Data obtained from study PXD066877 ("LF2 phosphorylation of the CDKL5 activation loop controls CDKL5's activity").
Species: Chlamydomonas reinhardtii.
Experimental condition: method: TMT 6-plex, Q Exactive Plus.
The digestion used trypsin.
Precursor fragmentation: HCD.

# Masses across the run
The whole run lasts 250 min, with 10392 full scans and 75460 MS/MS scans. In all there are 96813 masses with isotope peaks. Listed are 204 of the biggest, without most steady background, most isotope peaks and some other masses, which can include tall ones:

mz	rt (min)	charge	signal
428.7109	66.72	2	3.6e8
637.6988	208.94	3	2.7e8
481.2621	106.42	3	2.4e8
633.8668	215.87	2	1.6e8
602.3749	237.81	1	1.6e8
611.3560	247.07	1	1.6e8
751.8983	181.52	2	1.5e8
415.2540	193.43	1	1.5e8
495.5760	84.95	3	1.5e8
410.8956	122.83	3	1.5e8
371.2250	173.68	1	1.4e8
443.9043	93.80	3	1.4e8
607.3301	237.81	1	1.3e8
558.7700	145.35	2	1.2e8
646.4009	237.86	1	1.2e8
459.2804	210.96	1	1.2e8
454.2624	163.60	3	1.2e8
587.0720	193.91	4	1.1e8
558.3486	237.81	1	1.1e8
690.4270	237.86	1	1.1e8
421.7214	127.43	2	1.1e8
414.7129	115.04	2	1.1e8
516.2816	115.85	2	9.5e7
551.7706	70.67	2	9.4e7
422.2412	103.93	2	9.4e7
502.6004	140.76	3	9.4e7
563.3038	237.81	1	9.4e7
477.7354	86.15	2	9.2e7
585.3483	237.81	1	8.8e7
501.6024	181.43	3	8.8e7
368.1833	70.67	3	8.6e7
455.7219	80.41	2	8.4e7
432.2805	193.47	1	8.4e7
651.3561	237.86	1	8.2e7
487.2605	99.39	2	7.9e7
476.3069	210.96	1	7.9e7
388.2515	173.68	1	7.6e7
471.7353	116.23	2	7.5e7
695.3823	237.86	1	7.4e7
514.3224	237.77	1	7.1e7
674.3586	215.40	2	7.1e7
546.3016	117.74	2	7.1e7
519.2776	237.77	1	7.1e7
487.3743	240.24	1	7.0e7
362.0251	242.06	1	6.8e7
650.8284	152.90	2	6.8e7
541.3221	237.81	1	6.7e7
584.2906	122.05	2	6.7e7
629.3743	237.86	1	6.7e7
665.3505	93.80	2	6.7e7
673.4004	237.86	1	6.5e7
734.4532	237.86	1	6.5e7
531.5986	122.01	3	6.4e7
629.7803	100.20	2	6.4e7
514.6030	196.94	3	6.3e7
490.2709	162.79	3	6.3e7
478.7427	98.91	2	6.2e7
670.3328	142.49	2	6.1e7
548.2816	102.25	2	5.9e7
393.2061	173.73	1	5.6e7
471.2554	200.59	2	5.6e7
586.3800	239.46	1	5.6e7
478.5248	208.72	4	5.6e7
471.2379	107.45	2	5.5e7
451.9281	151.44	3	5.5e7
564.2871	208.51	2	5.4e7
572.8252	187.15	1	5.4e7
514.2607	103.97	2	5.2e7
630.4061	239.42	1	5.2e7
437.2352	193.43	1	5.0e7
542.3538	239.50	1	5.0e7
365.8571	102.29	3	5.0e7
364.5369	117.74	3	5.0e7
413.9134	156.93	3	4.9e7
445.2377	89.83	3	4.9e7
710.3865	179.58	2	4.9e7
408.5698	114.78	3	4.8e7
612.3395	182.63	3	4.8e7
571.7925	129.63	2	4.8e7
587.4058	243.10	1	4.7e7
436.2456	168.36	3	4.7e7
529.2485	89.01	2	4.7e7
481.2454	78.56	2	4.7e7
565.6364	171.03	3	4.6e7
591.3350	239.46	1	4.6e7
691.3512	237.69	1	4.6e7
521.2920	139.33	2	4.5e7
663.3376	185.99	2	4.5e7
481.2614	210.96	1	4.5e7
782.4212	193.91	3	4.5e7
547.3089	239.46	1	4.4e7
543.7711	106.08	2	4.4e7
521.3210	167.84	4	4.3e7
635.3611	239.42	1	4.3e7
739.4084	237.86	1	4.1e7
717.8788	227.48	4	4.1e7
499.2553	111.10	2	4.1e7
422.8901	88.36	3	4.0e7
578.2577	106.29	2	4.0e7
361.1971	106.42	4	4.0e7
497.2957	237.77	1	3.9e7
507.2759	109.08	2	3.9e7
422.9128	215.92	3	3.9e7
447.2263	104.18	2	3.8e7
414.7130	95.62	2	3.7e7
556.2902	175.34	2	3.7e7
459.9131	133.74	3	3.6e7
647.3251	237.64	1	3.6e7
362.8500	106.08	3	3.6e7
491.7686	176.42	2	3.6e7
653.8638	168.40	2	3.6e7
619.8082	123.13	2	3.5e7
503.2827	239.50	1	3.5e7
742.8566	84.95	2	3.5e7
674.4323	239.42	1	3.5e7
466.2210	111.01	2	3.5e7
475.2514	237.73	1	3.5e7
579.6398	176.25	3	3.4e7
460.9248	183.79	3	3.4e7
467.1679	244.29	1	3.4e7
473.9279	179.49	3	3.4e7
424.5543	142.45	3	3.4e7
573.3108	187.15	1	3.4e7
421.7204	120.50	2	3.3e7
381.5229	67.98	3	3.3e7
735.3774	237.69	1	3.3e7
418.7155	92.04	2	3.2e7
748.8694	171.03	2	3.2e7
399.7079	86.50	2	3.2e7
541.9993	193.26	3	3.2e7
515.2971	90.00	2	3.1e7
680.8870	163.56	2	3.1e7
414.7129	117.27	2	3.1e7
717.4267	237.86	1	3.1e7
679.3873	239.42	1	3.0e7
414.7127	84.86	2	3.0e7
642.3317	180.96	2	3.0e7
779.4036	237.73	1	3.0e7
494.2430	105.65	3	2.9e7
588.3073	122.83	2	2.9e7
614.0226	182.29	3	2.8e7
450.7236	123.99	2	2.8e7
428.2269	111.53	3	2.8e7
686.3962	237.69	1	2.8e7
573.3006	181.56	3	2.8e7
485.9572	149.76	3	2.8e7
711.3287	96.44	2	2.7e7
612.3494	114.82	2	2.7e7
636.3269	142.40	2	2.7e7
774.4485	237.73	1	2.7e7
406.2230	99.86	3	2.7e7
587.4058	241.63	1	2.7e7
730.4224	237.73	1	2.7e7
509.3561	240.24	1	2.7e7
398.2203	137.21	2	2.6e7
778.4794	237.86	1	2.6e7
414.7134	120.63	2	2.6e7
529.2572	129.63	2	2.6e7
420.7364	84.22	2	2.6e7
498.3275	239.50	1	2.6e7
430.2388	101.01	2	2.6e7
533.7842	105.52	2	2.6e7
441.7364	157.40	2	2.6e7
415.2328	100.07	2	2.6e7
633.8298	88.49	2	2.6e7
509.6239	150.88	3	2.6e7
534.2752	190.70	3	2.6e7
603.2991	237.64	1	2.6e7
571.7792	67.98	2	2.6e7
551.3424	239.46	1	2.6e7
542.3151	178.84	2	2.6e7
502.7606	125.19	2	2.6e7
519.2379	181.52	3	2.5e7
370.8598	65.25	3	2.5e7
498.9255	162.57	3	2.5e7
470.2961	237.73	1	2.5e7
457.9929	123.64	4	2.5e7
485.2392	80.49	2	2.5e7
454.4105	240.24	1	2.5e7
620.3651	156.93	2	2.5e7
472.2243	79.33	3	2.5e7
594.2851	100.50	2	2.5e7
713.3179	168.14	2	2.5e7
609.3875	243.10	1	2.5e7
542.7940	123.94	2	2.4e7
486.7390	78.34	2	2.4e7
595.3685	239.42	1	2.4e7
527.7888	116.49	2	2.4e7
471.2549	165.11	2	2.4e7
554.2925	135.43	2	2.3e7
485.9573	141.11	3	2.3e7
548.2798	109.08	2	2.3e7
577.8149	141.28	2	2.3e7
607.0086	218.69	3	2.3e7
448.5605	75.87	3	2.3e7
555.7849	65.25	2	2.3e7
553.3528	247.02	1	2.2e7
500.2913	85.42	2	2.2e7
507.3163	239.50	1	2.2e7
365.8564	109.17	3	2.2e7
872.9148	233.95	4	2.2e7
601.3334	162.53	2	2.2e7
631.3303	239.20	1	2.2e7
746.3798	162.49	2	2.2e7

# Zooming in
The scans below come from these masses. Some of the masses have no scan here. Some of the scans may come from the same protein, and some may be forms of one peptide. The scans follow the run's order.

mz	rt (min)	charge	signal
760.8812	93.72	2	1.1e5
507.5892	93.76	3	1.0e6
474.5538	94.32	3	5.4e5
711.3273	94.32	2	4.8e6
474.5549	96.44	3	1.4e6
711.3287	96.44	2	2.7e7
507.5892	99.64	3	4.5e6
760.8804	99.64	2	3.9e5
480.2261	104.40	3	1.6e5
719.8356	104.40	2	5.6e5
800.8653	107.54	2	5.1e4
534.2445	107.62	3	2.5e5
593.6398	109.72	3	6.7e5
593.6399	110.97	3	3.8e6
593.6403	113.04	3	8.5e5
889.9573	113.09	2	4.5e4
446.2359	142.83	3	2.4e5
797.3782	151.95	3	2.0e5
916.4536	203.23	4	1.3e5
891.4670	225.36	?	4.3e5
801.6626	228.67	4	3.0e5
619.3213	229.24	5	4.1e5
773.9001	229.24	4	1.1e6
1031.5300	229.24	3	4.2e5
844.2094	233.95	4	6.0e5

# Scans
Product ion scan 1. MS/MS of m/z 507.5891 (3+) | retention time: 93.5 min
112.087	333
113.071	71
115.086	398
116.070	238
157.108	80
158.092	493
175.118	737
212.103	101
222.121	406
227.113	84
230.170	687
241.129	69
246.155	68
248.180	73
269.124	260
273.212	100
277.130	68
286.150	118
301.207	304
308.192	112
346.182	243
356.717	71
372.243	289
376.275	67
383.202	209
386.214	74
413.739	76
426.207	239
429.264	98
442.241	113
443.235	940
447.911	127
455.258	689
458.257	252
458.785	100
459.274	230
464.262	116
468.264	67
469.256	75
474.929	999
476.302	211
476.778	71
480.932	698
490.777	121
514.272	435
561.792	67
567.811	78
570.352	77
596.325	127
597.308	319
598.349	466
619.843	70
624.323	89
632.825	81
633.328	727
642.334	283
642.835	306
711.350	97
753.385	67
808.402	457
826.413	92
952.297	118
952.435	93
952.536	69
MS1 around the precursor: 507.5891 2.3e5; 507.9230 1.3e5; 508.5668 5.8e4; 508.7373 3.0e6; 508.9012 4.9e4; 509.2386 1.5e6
Putative IDs:
  [+229.1629]-AASRPNT[+79.9663]APGGGR (prob. 99%)
Ions assigned: [(474.929, "precursor-H3PO4+++"), (443.235, "y5"), (175.118, "y1"), (455.258, "b7-H3PO4++"), (230.170, "tag ion"), (158.092, "y1-NH3"), (598.349, "b4-NH3"), (808.402, "y9-H3PO4"), (514.272, "y6"), (222.121, "y5++"), (112.087, "immonium R-NH3"), (597.308, "y7-H3PO4"), (301.207, "b1"), (372.243, "b2"), (269.124, "PGGG internal"), (346.182, "y4"), (426.207, "y5-NH3"), (459.274, "b3"), (596.325, "b11-H3PO4++"), (490.777, "b8-H3PO4++"), (308.192, "b4++"), (212.103, "PN internal"), (273.212, "a1"), (711.350, "y8-H3PO4"), (157.108, "y1-H2O"), (567.811, "b10-H3PO4++"), (413.739, "b6++"), (356.717, "b5++"), (561.792, "y12-H3PO4++")]

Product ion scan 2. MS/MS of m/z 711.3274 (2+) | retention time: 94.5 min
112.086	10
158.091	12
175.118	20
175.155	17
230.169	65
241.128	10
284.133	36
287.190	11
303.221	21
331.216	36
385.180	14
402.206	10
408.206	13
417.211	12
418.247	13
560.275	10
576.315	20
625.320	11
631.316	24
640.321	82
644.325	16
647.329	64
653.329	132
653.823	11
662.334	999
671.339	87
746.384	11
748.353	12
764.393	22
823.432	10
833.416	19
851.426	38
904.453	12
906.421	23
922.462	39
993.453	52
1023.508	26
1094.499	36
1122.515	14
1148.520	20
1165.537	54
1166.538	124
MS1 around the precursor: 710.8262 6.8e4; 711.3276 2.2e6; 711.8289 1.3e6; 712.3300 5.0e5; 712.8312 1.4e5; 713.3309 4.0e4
Putative IDs:
  [+229.1629]-TSGTSTSATGS[+79.9663]R (prob. 90%)
  [+229.1629]-TSGTSTSAT[+79.9663]GSR (prob. 5%)
Ions assigned, assuming the first: [(662.334, "precursor-H3PO4++"), (230.169, "tag ion"), (993.453, "y11-H3PO4"), (922.462, "b8"), (851.426, "b7"), (331.216, "b1"), (1023.508, "b9"), (906.421, "y10-H3PO4"), (764.393, "b6"), (303.221, "a1"), (175.118, "y1"), (576.315, "b4"), (833.416, "b7-H2O"), (418.247, "b2"), (158.091, "y1-NH3"), (904.453, "b8-H2O"), (748.353, "y8-H3PO4"), (746.384, "b6-H2O"), (560.275, "y6-H3PO4"), (823.432, "a7"), (112.086, "immonium R-NH3"), (402.206, "y4-H3PO4")]

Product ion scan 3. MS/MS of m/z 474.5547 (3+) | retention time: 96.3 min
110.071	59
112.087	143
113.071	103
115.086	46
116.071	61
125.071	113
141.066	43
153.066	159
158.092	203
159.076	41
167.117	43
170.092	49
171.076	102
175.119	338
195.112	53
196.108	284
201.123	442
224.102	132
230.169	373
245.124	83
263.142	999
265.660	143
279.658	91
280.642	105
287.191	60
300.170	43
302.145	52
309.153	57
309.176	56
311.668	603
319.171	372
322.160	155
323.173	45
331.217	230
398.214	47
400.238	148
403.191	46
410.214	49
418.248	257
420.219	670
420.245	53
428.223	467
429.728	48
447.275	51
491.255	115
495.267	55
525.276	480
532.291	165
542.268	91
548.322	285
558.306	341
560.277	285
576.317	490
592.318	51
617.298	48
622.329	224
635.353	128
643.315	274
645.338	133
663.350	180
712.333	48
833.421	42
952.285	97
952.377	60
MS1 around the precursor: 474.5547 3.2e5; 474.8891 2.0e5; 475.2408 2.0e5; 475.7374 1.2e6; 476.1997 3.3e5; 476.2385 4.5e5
Same neutral mass as scan 2, at another charge, but 2 min later. A modification may sit on another residue here, which would move the fragments between the two sites. The peaks in common include scan 2's b1, b2, b4 and y1.
Putative IDs:
  [+229.1629]-TSGTSTS[+79.9663]ATGSR (prob. 95%)
Ions assigned: [(420.219, "y4"), (576.317, "b4"), (230.169, "tag ion"), (319.171, "y3"), (558.306, "b4-H2O"), (175.119, "y1"), (560.277, "y6-H3PO4"), (548.322, "a4"), (418.248, "b2"), (331.217, "b1"), (158.092, "y1-NH3"), (663.350, "b5"), (400.238, "b2-H2O"), (112.087, "immonium R-NH3"), (645.338, "b5-H2O"), (635.353, "a5"), (491.255, "y5"), (280.642, "y6-H3PO4++"), (245.124, "y2-NH3"), (302.145, "y3-NH3"), (447.275, "a3"), (403.191, "y4-NH3"), (833.421, "b7-H3PO4")]

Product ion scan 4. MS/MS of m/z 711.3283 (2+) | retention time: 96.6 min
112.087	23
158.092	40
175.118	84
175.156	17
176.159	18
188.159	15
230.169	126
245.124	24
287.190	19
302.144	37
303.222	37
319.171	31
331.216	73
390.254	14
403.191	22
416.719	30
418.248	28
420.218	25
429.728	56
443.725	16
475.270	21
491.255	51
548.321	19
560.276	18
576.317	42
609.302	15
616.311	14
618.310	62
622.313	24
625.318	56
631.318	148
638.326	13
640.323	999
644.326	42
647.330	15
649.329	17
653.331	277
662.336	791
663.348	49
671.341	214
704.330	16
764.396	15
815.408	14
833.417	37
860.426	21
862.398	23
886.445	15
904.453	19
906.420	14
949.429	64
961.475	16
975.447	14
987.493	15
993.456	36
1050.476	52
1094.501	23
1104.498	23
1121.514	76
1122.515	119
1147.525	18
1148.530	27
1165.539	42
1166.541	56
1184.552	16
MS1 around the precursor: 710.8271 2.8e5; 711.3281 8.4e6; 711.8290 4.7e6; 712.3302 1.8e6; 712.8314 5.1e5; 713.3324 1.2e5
The same neutral mass as scan 3, at another charge and at about the same time. Shared peaks include that scan's b1, b2, b4, b5, y1, y3, y4 and y5.
Putative IDs:
  [+229.1629]-TSGTSTS[+79.9663]ATGSR (prob. 98%)
Ions assigned: [(662.336, "precursor-H3PO4++"), (230.169, "tag ion"), (175.118, "y1"), (331.216, "b1"), (491.255, "y5"), (663.348, "b5"), (576.317, "b4"), (158.092, "y1-NH3"), (833.417, "b7-H3PO4"), (303.222, "a1"), (302.144, "y3-NH3"), (993.456, "y11-H3PO4"), (319.171, "y3"), (418.248, "b2"), (420.218, "y4"), (245.124, "y2-NH3"), (112.087, "immonium R-NH3"), (403.191, "y4-NH3"), (475.270, "b3"), (548.321, "a4"), (904.453, "b8-H3PO4"), (560.276, "y6-H3PO4"), (764.396, "b6"), (390.254, "a2"), (906.420, "y10-H3PO4")]

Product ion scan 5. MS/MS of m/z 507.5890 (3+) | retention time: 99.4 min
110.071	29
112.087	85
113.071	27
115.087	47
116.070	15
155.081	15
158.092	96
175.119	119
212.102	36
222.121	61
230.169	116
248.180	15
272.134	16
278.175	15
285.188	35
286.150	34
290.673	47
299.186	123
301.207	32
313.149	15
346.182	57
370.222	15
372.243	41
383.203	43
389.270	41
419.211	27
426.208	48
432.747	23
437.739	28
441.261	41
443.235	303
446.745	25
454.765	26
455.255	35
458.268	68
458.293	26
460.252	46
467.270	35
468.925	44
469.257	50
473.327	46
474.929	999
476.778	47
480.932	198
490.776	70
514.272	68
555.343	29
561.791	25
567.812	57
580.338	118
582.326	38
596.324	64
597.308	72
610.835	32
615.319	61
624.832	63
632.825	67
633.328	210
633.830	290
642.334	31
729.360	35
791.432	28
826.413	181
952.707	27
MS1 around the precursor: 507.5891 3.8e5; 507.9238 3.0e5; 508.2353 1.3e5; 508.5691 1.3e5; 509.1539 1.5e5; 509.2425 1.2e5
Same precursor as scan 1, but 6 min later. A modification may sit on another residue here, which would move the fragments between the two sites. The peaks in common include scan 1's b1, b2, y1, y4, y5, y5++ and y6.
Putative IDs:
  [+229.1629]-AAS[+79.9663]RPNTAPGGGR (prob. 99%)
Ions assigned: [(474.929, "precursor-H3PO4+++"), (443.235, "y5"), (826.413, "y9"), (299.186, "b4-H3PO4++"), (175.119, "y1"), (230.169, "tag ion"), (158.092, "y1-NH3"), (112.087, "immonium R-NH3"), (597.308, "y7-H2O"), (490.776, "b8-H3PO4++"), (514.272, "y6"), (596.324, "b11-H3PO4++"), (624.832, "b12-H3PO4++"), (615.319, "y7"), (222.121, "y5++"), (567.812, "b10-H3PO4++"), (346.182, "y4"), (426.208, "y5-NH3"), (372.243, "b2"), (441.261, "b3-H3PO4"), (212.102, "PN internal"), (729.360, "y8"), (455.255, "b7-H3PO4++"), (301.207, "b1"), (561.791, "y12-H3PO4++"), (272.134, "y3-NH3"), (155.081, "PG internal"), (313.149, "PNT internal")]

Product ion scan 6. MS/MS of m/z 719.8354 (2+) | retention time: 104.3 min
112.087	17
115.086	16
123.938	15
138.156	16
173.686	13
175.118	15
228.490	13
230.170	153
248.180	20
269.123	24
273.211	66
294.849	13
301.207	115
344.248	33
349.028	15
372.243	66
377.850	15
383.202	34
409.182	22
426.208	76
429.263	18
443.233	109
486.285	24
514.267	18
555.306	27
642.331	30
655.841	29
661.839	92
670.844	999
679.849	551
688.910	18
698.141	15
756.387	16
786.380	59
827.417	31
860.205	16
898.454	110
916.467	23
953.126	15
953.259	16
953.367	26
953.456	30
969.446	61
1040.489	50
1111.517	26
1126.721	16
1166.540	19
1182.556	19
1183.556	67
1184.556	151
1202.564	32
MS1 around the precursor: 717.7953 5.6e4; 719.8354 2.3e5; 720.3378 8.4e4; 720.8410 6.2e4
Putative IDs:
  [+229.1629]-AAGGS[+79.9663]GSGAAPGGGR (prob. 98%)
Ions assigned: [(670.844, "precursor-H3PO4++"), (230.170, "tag ion"), (301.207, "b1"), (898.454, "b10-H3PO4"), (443.233, "y5"), (426.208, "y5-NH3"), (273.211, "a1"), (372.243, "b2"), (969.446, "y13-H3PO4"), (786.380, "y10"), (1040.489, "y14-H3PO4"), (344.248, "a2"), (827.417, "b9-H3PO4"), (642.331, "y8"), (555.306, "b5-H3PO4"), (953.367, "y11"), (269.123, "PGGG internal"), (486.285, "b4"), (514.267, "y6"), (429.263, "b3"), (112.087, "immonium R-NH3"), (756.387, "b8-H3PO4"), (175.118, "y1")]

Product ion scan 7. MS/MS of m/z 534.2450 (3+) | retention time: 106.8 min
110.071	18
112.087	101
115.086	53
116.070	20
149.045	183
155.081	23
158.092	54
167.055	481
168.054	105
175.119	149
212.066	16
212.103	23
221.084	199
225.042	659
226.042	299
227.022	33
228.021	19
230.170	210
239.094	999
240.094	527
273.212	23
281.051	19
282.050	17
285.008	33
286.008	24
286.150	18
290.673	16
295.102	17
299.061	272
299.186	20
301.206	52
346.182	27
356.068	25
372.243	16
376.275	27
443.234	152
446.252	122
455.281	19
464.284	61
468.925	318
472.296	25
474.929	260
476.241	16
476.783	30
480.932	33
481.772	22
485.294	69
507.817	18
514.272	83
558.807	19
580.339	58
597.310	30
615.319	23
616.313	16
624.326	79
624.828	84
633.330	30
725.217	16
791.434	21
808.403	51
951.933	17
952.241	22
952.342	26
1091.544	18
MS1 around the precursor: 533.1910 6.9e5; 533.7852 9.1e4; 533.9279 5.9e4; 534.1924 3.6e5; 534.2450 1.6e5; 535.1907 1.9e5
Relative to scan 1, this peptide measures about 79.97 Da heavier. The peaks in common include scan 1's b1, b2, y1, y4, y5 and y6.
Putative IDs:
  [+229.1629]-AAS[+79.9663]RPNT[+79.9663]APGGGR (prob. 90%)
Ions assigned: [(230.170, "tag ion"), (443.234, "y5"), (175.119, "y1"), (112.087, "immonium R-NH3"), (514.272, "y6"), (158.092, "y1-NH3"), (301.206, "b1"), (808.403, "y9-H3PO4"), (597.310, "y7-H3PO4"), (346.182, "y4"), (273.212, "a1"), (299.186, "b4-H3PO4++"), (372.243, "b2")]

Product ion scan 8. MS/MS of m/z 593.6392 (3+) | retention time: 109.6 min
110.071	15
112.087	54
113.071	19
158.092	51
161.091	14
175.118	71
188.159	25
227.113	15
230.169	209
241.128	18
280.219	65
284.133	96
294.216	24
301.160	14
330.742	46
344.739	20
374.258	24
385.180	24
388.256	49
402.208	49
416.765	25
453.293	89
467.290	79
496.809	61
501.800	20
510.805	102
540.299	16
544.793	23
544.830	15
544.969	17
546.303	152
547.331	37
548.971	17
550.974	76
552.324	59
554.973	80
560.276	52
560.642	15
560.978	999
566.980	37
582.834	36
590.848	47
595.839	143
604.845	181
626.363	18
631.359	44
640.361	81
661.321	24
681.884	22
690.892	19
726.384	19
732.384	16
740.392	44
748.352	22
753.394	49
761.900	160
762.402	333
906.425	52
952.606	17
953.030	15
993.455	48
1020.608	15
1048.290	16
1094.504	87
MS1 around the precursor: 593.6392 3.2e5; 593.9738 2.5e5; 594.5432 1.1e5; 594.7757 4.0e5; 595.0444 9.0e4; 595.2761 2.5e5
Putative IDs:
  [+229.1629]-K[+229.1629]TSGTSTSATGS[+79.9663]R (prob. 75%)
  [+229.1629]-K[+229.1629]TSGTSTSAT[+79.9663]GSR (prob. 20%)
Ions assigned, assuming the first: [(560.978, "precursor-H3PO4+++"), (230.169, "tag ion"), (604.845, "b8++"), (595.839, "b8-H2O++"), (510.805, "b6++"), (1094.504, "y12-H3PO4"), (640.361, "b9++"), (467.290, "b5++"), (175.118, "y1"), (552.324, "b7-H2O++"), (112.087, "immonium R-NH3"), (906.425, "y10-H3PO4"), (560.276, "y6-H3PO4"), (158.092, "y1-NH3"), (402.208, "y4-H3PO4"), (388.256, "b3++"), (993.455, "y11-H3PO4"), (631.359, "b9-H2O++"), (416.765, "b4++"), (661.321, "y7-H3PO4"), (294.216, "b1++"), (748.352, "y8-H3PO4"), (681.884, "b10-H2O++"), (344.739, "b2++"), (501.800, "b6-H2O++"), (690.892, "b10++"), (1020.608, "b6"), (301.160, "y3-H3PO4")]

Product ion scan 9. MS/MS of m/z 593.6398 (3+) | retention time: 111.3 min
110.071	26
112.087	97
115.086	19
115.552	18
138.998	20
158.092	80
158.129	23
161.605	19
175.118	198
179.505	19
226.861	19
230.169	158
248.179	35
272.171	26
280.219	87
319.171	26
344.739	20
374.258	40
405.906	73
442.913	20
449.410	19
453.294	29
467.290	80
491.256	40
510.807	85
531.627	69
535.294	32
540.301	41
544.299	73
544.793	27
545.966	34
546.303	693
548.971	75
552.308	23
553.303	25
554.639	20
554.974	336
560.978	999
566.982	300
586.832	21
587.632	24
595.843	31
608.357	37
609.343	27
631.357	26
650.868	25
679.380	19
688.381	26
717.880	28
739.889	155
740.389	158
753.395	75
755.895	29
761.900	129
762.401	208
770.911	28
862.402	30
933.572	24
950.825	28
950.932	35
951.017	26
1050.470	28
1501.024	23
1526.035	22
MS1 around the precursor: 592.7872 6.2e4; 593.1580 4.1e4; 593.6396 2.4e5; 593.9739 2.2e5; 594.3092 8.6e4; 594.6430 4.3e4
Relative to scan 3, the neutral mass is about 357.26 Da heavier. Shared peaks include that scan's y1, y3 and y5. Moved by the same mass: scan 3's b4 to 933.572 (b5 here).
Putative IDs:
  [+229.1629]-K[+229.1629]TSGTSTS[+79.9663]ATGSR (prob. 55%)
  [+229.1629]-K[+229.1629]TSGTST[+79.9663]SATGSR (prob. 35%)
  [+229.1629]-K[+229.1629]TSGTS[+79.9663]TSATGSR (prob. 10%)
Ions assigned, assuming the first: [(560.978, "precursor-H3PO4+++"), (175.118, "y1"), (230.169, "tag ion"), (112.087, "immonium R-NH3"), (510.807, "b6++"), (158.092, "y1-NH3"), (467.290, "b5++"), (491.256, "y5"), (595.843, "b8-H3PO4++"), (631.357, "b9-H3PO4++"), (319.171, "y3"), (933.572, "b5"), (587.632, "precursor-H2O+++"), (344.739, "b2++")]

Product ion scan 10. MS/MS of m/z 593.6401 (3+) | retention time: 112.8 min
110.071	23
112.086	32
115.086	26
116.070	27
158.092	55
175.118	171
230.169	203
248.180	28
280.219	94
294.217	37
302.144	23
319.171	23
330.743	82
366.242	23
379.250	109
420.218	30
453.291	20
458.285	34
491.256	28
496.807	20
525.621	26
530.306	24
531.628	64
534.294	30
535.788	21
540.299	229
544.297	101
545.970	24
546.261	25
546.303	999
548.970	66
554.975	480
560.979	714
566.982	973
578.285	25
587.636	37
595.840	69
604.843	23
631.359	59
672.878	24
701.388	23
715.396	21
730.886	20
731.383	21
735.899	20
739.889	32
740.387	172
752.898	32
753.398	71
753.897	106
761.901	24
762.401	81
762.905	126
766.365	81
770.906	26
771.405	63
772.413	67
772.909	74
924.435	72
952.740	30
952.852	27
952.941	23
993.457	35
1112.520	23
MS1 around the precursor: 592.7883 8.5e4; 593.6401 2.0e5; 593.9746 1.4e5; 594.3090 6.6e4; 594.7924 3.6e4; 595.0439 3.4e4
Against scan 3, this peptide measures about 357.26 Da heavier. Shared peaks include scan 3's y1, y3, y4 and y5.
Putative IDs:
  [+229.1629]-K[+229.1629]TS[+79.9663]GTSTSATGSR (prob. 90%)
  [+229.1629]-K[+229.1629]T[+79.9663]SGTSTSATGSR (prob. 10%)
Ions assigned, assuming the first: [(560.979, "precursor-H3PO4+++"), (230.169, "tag ion"), (175.118, "y1"), (379.250, "b3-H3PO4++"), (766.365, "y8"), (924.435, "y10"), (595.840, "b8-H3PO4++"), (631.359, "b9-H3PO4++"), (158.092, "y1-NH3"), (294.217, "b1++"), (587.636, "precursor-H2O+++"), (993.457, "y11-H3PO4"), (458.285, "b5-H3PO4++"), (112.086, "immonium R-NH3"), (420.218, "y4"), (491.256, "y5"), (578.285, "y6"), (319.171, "y3"), (302.144, "y3-NH3")]

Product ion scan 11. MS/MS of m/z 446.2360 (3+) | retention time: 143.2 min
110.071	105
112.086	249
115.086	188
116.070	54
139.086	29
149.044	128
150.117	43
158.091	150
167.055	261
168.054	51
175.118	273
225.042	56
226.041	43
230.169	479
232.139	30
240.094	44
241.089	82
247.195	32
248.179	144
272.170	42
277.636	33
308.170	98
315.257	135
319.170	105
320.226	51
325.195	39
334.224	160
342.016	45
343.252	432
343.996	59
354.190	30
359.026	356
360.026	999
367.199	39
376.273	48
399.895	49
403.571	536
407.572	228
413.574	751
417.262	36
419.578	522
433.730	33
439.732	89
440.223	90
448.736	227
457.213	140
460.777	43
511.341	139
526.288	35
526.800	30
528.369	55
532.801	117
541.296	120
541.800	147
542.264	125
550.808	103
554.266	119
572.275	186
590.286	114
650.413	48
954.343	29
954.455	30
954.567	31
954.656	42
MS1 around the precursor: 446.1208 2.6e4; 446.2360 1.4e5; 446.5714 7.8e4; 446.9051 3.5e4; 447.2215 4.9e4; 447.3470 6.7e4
Putative IDs:
  [+229.1629]-IPARPS[+79.9663]SSGR (prob. 70%)
  [+229.1629]-IPARPSS[+79.9663]SGR (prob. 25%)
Ions assigned, assuming the first: [(413.574, "precursor-H3PO4+++"), (230.169, "tag ion"), (343.252, "b1"), (175.118, "y1"), (112.086, "immonium R-NH3"), (448.736, "y9-H3PO4++"), (572.275, "y6-H3PO4"), (334.224, "b4++"), (158.091, "y1-NH3"), (511.341, "b3"), (315.257, "a1"), (532.801, "b9-H3PO4++"), (319.170, "y3"), (650.413, "b4-NH3"), (460.777, "b7-H3PO4++"), (325.195, "PAR internal"), (417.262, "b6-H3PO4++"), (232.139, "y2")]

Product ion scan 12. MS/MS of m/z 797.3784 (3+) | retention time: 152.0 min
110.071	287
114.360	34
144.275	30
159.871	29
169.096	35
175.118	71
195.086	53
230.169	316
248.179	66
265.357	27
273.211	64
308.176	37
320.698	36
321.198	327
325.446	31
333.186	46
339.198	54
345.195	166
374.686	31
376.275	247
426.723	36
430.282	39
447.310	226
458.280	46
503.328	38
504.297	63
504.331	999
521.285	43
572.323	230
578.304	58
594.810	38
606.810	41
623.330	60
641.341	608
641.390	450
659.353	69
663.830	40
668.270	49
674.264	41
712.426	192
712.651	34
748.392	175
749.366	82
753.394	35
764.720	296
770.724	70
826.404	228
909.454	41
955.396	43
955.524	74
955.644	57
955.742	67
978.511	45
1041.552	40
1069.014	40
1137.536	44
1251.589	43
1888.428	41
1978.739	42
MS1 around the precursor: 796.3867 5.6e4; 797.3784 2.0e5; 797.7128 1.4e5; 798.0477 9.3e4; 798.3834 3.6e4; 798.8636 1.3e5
Putative IDs:
  [+229.1629]-DLNS[+79.9663]PGGGGGGGGGGGGGTAHGAK[+229.1629] (prob. 99%)
Ions assigned: [(504.331, "y3"), (641.341, "b4-H3PO4"), (641.390, "y4"), (321.198, "y4++"), (230.169, "tag ion"), (764.720, "precursor-H3PO4+++"), (110.071, "immonium H"), (376.275, "y1"), (572.323, "b3"), (826.404, "y20++"), (447.310, "y2"), (712.426, "y5"), (345.195, "b1"), (749.366, "y18++"), (578.304, "y12++"), (195.086, "HG internal"), (458.280, "b2"), (1137.536, "b12-H3PO4"), (521.285, "y10++"), (1251.589, "b14-H3PO4"), (606.810, "y13++"), (909.454, "b8-H3PO4"), (663.830, "y15++"), (1041.552, "y10"), (430.282, "a2")]

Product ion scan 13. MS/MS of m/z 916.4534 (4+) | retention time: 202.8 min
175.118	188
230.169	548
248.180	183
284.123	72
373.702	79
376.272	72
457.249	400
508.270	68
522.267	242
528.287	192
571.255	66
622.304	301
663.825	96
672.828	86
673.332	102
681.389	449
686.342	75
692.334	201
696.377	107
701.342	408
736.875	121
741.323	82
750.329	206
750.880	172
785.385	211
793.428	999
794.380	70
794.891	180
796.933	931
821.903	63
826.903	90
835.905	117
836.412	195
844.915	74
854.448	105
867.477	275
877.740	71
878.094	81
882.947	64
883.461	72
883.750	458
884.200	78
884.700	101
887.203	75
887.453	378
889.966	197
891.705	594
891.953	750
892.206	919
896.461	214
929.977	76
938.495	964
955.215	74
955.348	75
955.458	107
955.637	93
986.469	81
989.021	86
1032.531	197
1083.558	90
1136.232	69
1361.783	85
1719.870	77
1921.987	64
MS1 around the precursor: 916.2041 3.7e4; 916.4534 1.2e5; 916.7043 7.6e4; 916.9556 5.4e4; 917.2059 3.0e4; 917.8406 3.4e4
Putative IDs:
  [+229.1629]-GSSREVS[+79.9663]EAETGVSTPADGSSPNK[+229.1629]PPAAPAGGR with an M+1 precursor (prob. 70%)
  [+229.1629]-GS[+79.9663]SREVSEAETGVSTPADGSSPNK[+229.1629]PPAAPAGGR with an M+1 precursor (prob. 15%)
  [+229.1629]-GSS[+79.9663]REVSEAETGVSTPADGSSPNK[+229.1629]PPAAPAGGR with an M+1 precursor (prob. 10%)
Ions assigned, assuming the first: [(793.428, "y9"), (938.495, "y18++"), (796.933, "y15++"), (892.206, "precursor-H3PO4++++ 2nd isotope"), (891.953, "precursor-H3PO4++++ isotope"), (891.705, "precursor-H3PO4++++"), (230.169, "tag ion"), (681.389, "y12++"), (701.342, "b12-H3PO4++"), (457.249, "y5"), (622.304, "b10-H3PO4++"), (522.267, "b8-H3PO4++"), (750.329, "b12++"), (1032.531, "y20++"), (889.966, "y17++"), (528.287, "y6"), (175.118, "y1"), (750.880, "b13-H3PO4++"), (696.377, "y8"), (854.448, "y16++"), (673.332, "b11-H3PO4++ isotope"), (989.021, "y19++"), (672.828, "b11-H3PO4++"), (1361.783, "y12"), (741.323, "b12-H2O++"), (986.469, "b18-H3PO4++"), (373.702, "b5++"), (929.977, "y18-NH3++"), (844.915, "b15-H3PO4++"), (284.123, "PAD internal"), (571.255, "b8++")]

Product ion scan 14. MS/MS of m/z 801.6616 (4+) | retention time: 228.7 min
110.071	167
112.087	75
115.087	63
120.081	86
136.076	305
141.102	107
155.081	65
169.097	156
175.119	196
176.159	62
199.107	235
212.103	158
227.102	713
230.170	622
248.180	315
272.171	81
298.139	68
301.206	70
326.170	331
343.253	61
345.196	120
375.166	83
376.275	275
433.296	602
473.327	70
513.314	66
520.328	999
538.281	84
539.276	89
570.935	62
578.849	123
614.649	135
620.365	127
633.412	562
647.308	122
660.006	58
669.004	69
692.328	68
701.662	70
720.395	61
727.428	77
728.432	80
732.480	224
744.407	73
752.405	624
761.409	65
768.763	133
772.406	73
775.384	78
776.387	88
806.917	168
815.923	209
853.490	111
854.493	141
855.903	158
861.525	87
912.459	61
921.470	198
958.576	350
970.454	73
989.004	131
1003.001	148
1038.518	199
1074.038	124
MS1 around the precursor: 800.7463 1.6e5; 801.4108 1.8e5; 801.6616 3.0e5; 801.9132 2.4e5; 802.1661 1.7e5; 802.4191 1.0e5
Putative IDs: no reliable match

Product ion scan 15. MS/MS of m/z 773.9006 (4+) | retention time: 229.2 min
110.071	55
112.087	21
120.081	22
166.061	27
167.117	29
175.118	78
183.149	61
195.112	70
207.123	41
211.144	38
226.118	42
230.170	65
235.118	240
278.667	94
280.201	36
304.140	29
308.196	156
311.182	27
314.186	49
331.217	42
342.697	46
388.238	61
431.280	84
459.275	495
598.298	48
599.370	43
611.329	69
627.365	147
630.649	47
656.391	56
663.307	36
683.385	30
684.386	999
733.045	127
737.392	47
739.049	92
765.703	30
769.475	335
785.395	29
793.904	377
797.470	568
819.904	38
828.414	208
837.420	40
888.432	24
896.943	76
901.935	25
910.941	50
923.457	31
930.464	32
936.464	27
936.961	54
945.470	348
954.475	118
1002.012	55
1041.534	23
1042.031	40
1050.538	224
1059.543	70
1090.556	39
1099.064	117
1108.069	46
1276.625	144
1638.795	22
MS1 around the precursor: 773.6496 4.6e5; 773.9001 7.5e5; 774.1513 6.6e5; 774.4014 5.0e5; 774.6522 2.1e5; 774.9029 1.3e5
Putative IDs:
  [+229.1629]-TGAPAGLPPLPHS[+79.9663]PGRPGAGAGENTLFSR with an M+1 precursor (prob. 99%)
Ions assigned: [(684.386, "b6"), (797.470, "b7"), (459.275, "b3"), (793.904, "y16++"), (945.470, "y19-H3PO4++"), (769.475, "a7"), (235.118, "PH internal"), (1050.538, "y21-H3PO4++"), (828.414, "y17-H3PO4++"), (308.196, "LPP internal"), (627.365, "b5"), (1276.625, "y13"), (1099.064, "y22-H3PO4++"), (431.280, "a3"), (175.118, "y1"), (896.943, "y18-H3PO4++"), (195.112, "PP internal"), (230.170, "tag ion"), (388.238, "b2"), (183.149, "LP-CO internal"), (656.391, "a6"), (1002.012, "y20-H3PO4++"), (110.071, "immonium H"), (737.392, "y6"), (599.370, "a5"), (226.118, "GAP internal"), (331.217, "b1"), (207.123, "PH-CO internal"), (211.144, "LP internal"), (663.307, "y19+++"), (923.457, "y8"), (765.703, "y22+++"), (167.117, "PP-CO internal"), (785.395, "y16-NH3++"), (311.182, "PGR internal"), (120.081, "immonium F"), (112.087, "immonium R-NH3")]

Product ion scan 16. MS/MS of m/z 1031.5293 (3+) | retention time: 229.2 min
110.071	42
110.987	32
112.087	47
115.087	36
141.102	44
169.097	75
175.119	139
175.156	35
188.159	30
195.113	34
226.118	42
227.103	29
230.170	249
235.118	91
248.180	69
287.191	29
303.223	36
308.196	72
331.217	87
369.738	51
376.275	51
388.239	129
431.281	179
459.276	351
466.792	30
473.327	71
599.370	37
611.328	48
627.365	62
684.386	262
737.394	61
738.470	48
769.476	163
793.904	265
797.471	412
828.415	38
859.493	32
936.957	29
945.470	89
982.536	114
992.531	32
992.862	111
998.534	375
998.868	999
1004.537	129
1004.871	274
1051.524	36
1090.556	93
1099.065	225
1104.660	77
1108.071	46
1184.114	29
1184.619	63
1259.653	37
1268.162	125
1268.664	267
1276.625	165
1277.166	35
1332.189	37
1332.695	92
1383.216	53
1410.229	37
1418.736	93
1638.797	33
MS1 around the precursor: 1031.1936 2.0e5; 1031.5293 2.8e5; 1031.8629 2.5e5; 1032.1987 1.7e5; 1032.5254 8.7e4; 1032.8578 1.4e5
Putative IDs:
  [+229.1629]-TGAPAGLPPLPHS[+79.9663]PGRPGAGAGENTLFSR with an M+1 precursor (prob. 90%)
Ions assigned: [(998.868, "precursor-H3PO4+++ isotope"), (797.471, "b7"), (998.534, "precursor-H3PO4+++"), (459.276, "b3"), (1268.664, "y26-H3PO4++ isotope"), (793.904, "y16++"), (684.386, "b6"), (230.170, "tag ion"), (1099.065, "y22-H3PO4++"), (431.281, "a3"), (1276.625, "y13"), (769.476, "a7"), (175.119, "y1"), (388.239, "b2"), (1268.162, "y26-H3PO4++"), (1332.695, "y28-H3PO4++ isotope"), (235.118, "PH internal"), (945.470, "y19-H3PO4++"), (331.217, "b1"), (1104.660, "b10"), (169.097, "AP internal"), (308.196, "LPP internal"), (1184.619, "y24-H3PO4++ isotope"), (627.365, "b5"), (737.394, "y6"), (112.087, "immonium R-NH3"), (141.102, "AP-CO internal"), (110.071, "immonium H"), (226.118, "GAP internal"), (828.415, "y17-H3PO4++"), (599.370, "a5"), (1332.189, "y28-H3PO4++"), (1410.229, "b28-H3PO4++"), (303.223, "a1"), (1051.524, "y10"), (195.113, "PP internal"), (859.493, "b16-H3PO4++"), (1184.114, "y24-H3PO4++")]

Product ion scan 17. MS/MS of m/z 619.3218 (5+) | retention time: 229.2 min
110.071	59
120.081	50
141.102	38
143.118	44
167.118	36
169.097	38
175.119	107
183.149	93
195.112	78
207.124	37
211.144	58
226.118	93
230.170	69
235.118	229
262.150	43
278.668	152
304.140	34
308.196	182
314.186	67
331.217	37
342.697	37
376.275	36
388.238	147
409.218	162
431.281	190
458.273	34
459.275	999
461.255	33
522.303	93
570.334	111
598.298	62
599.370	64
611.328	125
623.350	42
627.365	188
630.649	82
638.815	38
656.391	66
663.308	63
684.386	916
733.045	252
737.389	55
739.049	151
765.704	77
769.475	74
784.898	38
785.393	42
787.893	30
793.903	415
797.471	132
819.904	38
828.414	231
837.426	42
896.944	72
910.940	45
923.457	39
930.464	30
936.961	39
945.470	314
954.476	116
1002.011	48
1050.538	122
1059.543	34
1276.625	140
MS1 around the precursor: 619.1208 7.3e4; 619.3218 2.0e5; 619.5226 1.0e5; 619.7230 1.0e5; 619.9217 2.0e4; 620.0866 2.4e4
Putative IDs:
  [+229.1629]-TGAPAGLPPLPHS[+79.9663]PGRPGAGAGENTLFSR with an M+1 precursor (prob. 99%)
Ions assigned: [(459.275, "b3"), (684.386, "b6"), (793.903, "y16++"), (945.470, "y19-H3PO4++"), (828.414, "y17-H3PO4++"), (235.118, "PH internal"), (431.281, "a3"), (627.365, "b5"), (308.196, "LPP internal"), (409.218, "y3"), (388.238, "b2"), (1276.625, "y13"), (797.471, "b7"), (1050.538, "y21-H3PO4++"), (175.119, "y1"), (183.149, "LP-CO internal"), (226.118, "GAP internal"), (522.303, "y4"), (195.112, "PP internal"), (765.704, "y22+++"), (769.475, "a7"), (896.944, "y18-H3PO4++"), (230.170, "tag ion"), (656.391, "a6"), (599.370, "a5"), (663.308, "y19+++"), (110.071, "immonium H"), (211.144, "LP internal"), (737.389, "y6"), (120.081, "immonium F"), (1002.011, "y20-H3PO4++"), (262.150, "y2"), (623.350, "y5"), (785.393, "y16-NH3++"), (923.457, "y8"), (638.815, "y13++"), (784.898, "y16-H2O++"), (141.102, "AP-CO internal"), (169.097, "AP internal"), (331.217, "b1"), (207.124, "PH-CO internal"), (167.118, "PP-CO internal")]

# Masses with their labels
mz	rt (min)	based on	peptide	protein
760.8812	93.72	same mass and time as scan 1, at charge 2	[+229.1629]-AASRPNT[+79.9663]APGGGR	Calmodulin (A0A2K3E512)
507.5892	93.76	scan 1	[+229.1629]-AASRPNT[+79.9663]APGGGR	Calmodulin (A0A2K3E512)
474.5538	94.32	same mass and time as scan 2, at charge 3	[+229.1629]-TSGTSTSATGS[+79.9663]R (site uncertain)	Cilia- and flagella-associated protein 206 (A0A2K3DUY6)
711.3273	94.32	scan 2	[+229.1629]-TSGTSTSATGS[+79.9663]R (site uncertain)	Cilia- and flagella-associated protein 206 (A0A2K3DUY6)
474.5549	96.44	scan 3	[+229.1629]-TSGTSTS[+79.9663]ATGSR	Cilia- and flagella-associated protein 206 (A0A2K3DUY6)
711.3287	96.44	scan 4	[+229.1629]-TSGTSTS[+79.9663]ATGSR	Cilia- and flagella-associated protein 206 (A0A2K3DUY6)
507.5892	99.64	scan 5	[+229.1629]-AAS[+79.9663]RPNTAPGGGR	Calmodulin (A0A2K3E512)
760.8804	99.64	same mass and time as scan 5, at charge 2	[+229.1629]-AAS[+79.9663]RPNTAPGGGR	Calmodulin (A0A2K3E512)
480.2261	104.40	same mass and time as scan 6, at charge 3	[+229.1629]-AAGGS[+79.9663]GSGAAPGGGR	Uncharacterized protein (A0A2K3D3G7)
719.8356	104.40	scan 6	[+229.1629]-AAGGS[+79.9663]GSGAAPGGGR	Uncharacterized protein (A0A2K3D3G7)
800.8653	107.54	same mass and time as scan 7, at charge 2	[+229.1629]-AAS[+79.9663]RPNT[+79.9663]APGGGR	Calmodulin (A0A2K3E512)
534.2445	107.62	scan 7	[+229.1629]-AAS[+79.9663]RPNT[+79.9663]APGGGR	Calmodulin (A0A2K3E512)
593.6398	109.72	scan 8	[+229.1629]-K[+229.1629]TSGTSTSATGS[+79.9663]R (site uncertain)	Cilia- and flagella-associated protein 206 (A0A2K3DUY6)
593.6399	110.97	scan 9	[+229.1629]-K[+229.1629]TSGTSTS[+79.9663]ATGSR (site uncertain)	Cilia- and flagella-associated protein 206 (A0A2K3DUY6)
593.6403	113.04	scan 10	[+229.1629]-K[+229.1629]TS[+79.9663]GTSTSATGSR (site uncertain)	Cilia- and flagella-associated protein 206 (A0A2K3DUY6)
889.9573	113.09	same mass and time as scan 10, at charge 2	[+229.1629]-K[+229.1629]TS[+79.9663]GTSTSATGSR (site uncertain)	Cilia- and flagella-associated protein 206 (A0A2K3DUY6)
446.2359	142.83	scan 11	[+229.1629]-IPARPS[+79.9663]SSGR (site uncertain)	Uncharacterized protein (A0A2K3D3G7)
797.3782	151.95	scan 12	[+229.1629]-DLNS[+79.9663]PGGGGGGGGGGGGGTAHGAK[+229.1629]	Calmodulin (A0A2K3E512)
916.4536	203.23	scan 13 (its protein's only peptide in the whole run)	[+229.1629]-GSSREVS[+79.9663]EAETGVSTPADGSSPNK[+229.1629]PPAAPAGGR with an M+1 precursor (site uncertain)	non-specific serine/threonine protein kinase (Q6UPR3) (rests on one peptide)
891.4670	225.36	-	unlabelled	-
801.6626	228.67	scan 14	unlabelled	-
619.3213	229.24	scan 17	[+229.1629]-TGAPAGLPPLPHS[+79.9663]PGRPGAGAGENTLFSR with an M+1 precursor	Calmodulin (A0A2K3E512)
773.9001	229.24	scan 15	[+229.1629]-TGAPAGLPPLPHS[+79.9663]PGRPGAGAGENTLFSR with an M+1 precursor	Calmodulin (A0A2K3E512)
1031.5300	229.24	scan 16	[+229.1629]-TGAPAGLPPLPHS[+79.9663]PGRPGAGAGENTLFSR with an M+1 precursor	Calmodulin (A0A2K3E512)
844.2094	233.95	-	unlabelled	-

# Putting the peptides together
- Scans 1, 5, 7, 12, 15, 16 and 17: 3 peptides of Calmodulin (CHLRE_01g003524v5, A0A2K3E512). These scans cover residues 110-133, 456-484 and 651-663 of its 733 residues.
- Scans 2, 3, 4, 8, 9 and 10: 2 peptides of Cilia- and flagella-associated protein 206 (CHLRE_04g230340v5, A0A2K3DUY6). These scans cover residues 390-402 of its 691 residues.
- Scans 6 and 11: 2 peptides of Uncharacterized protein (CHLRE_12g498400v5, A0A2K3D3G7). These scans cover residues 268-277 and 417-431 of its 1377 residues.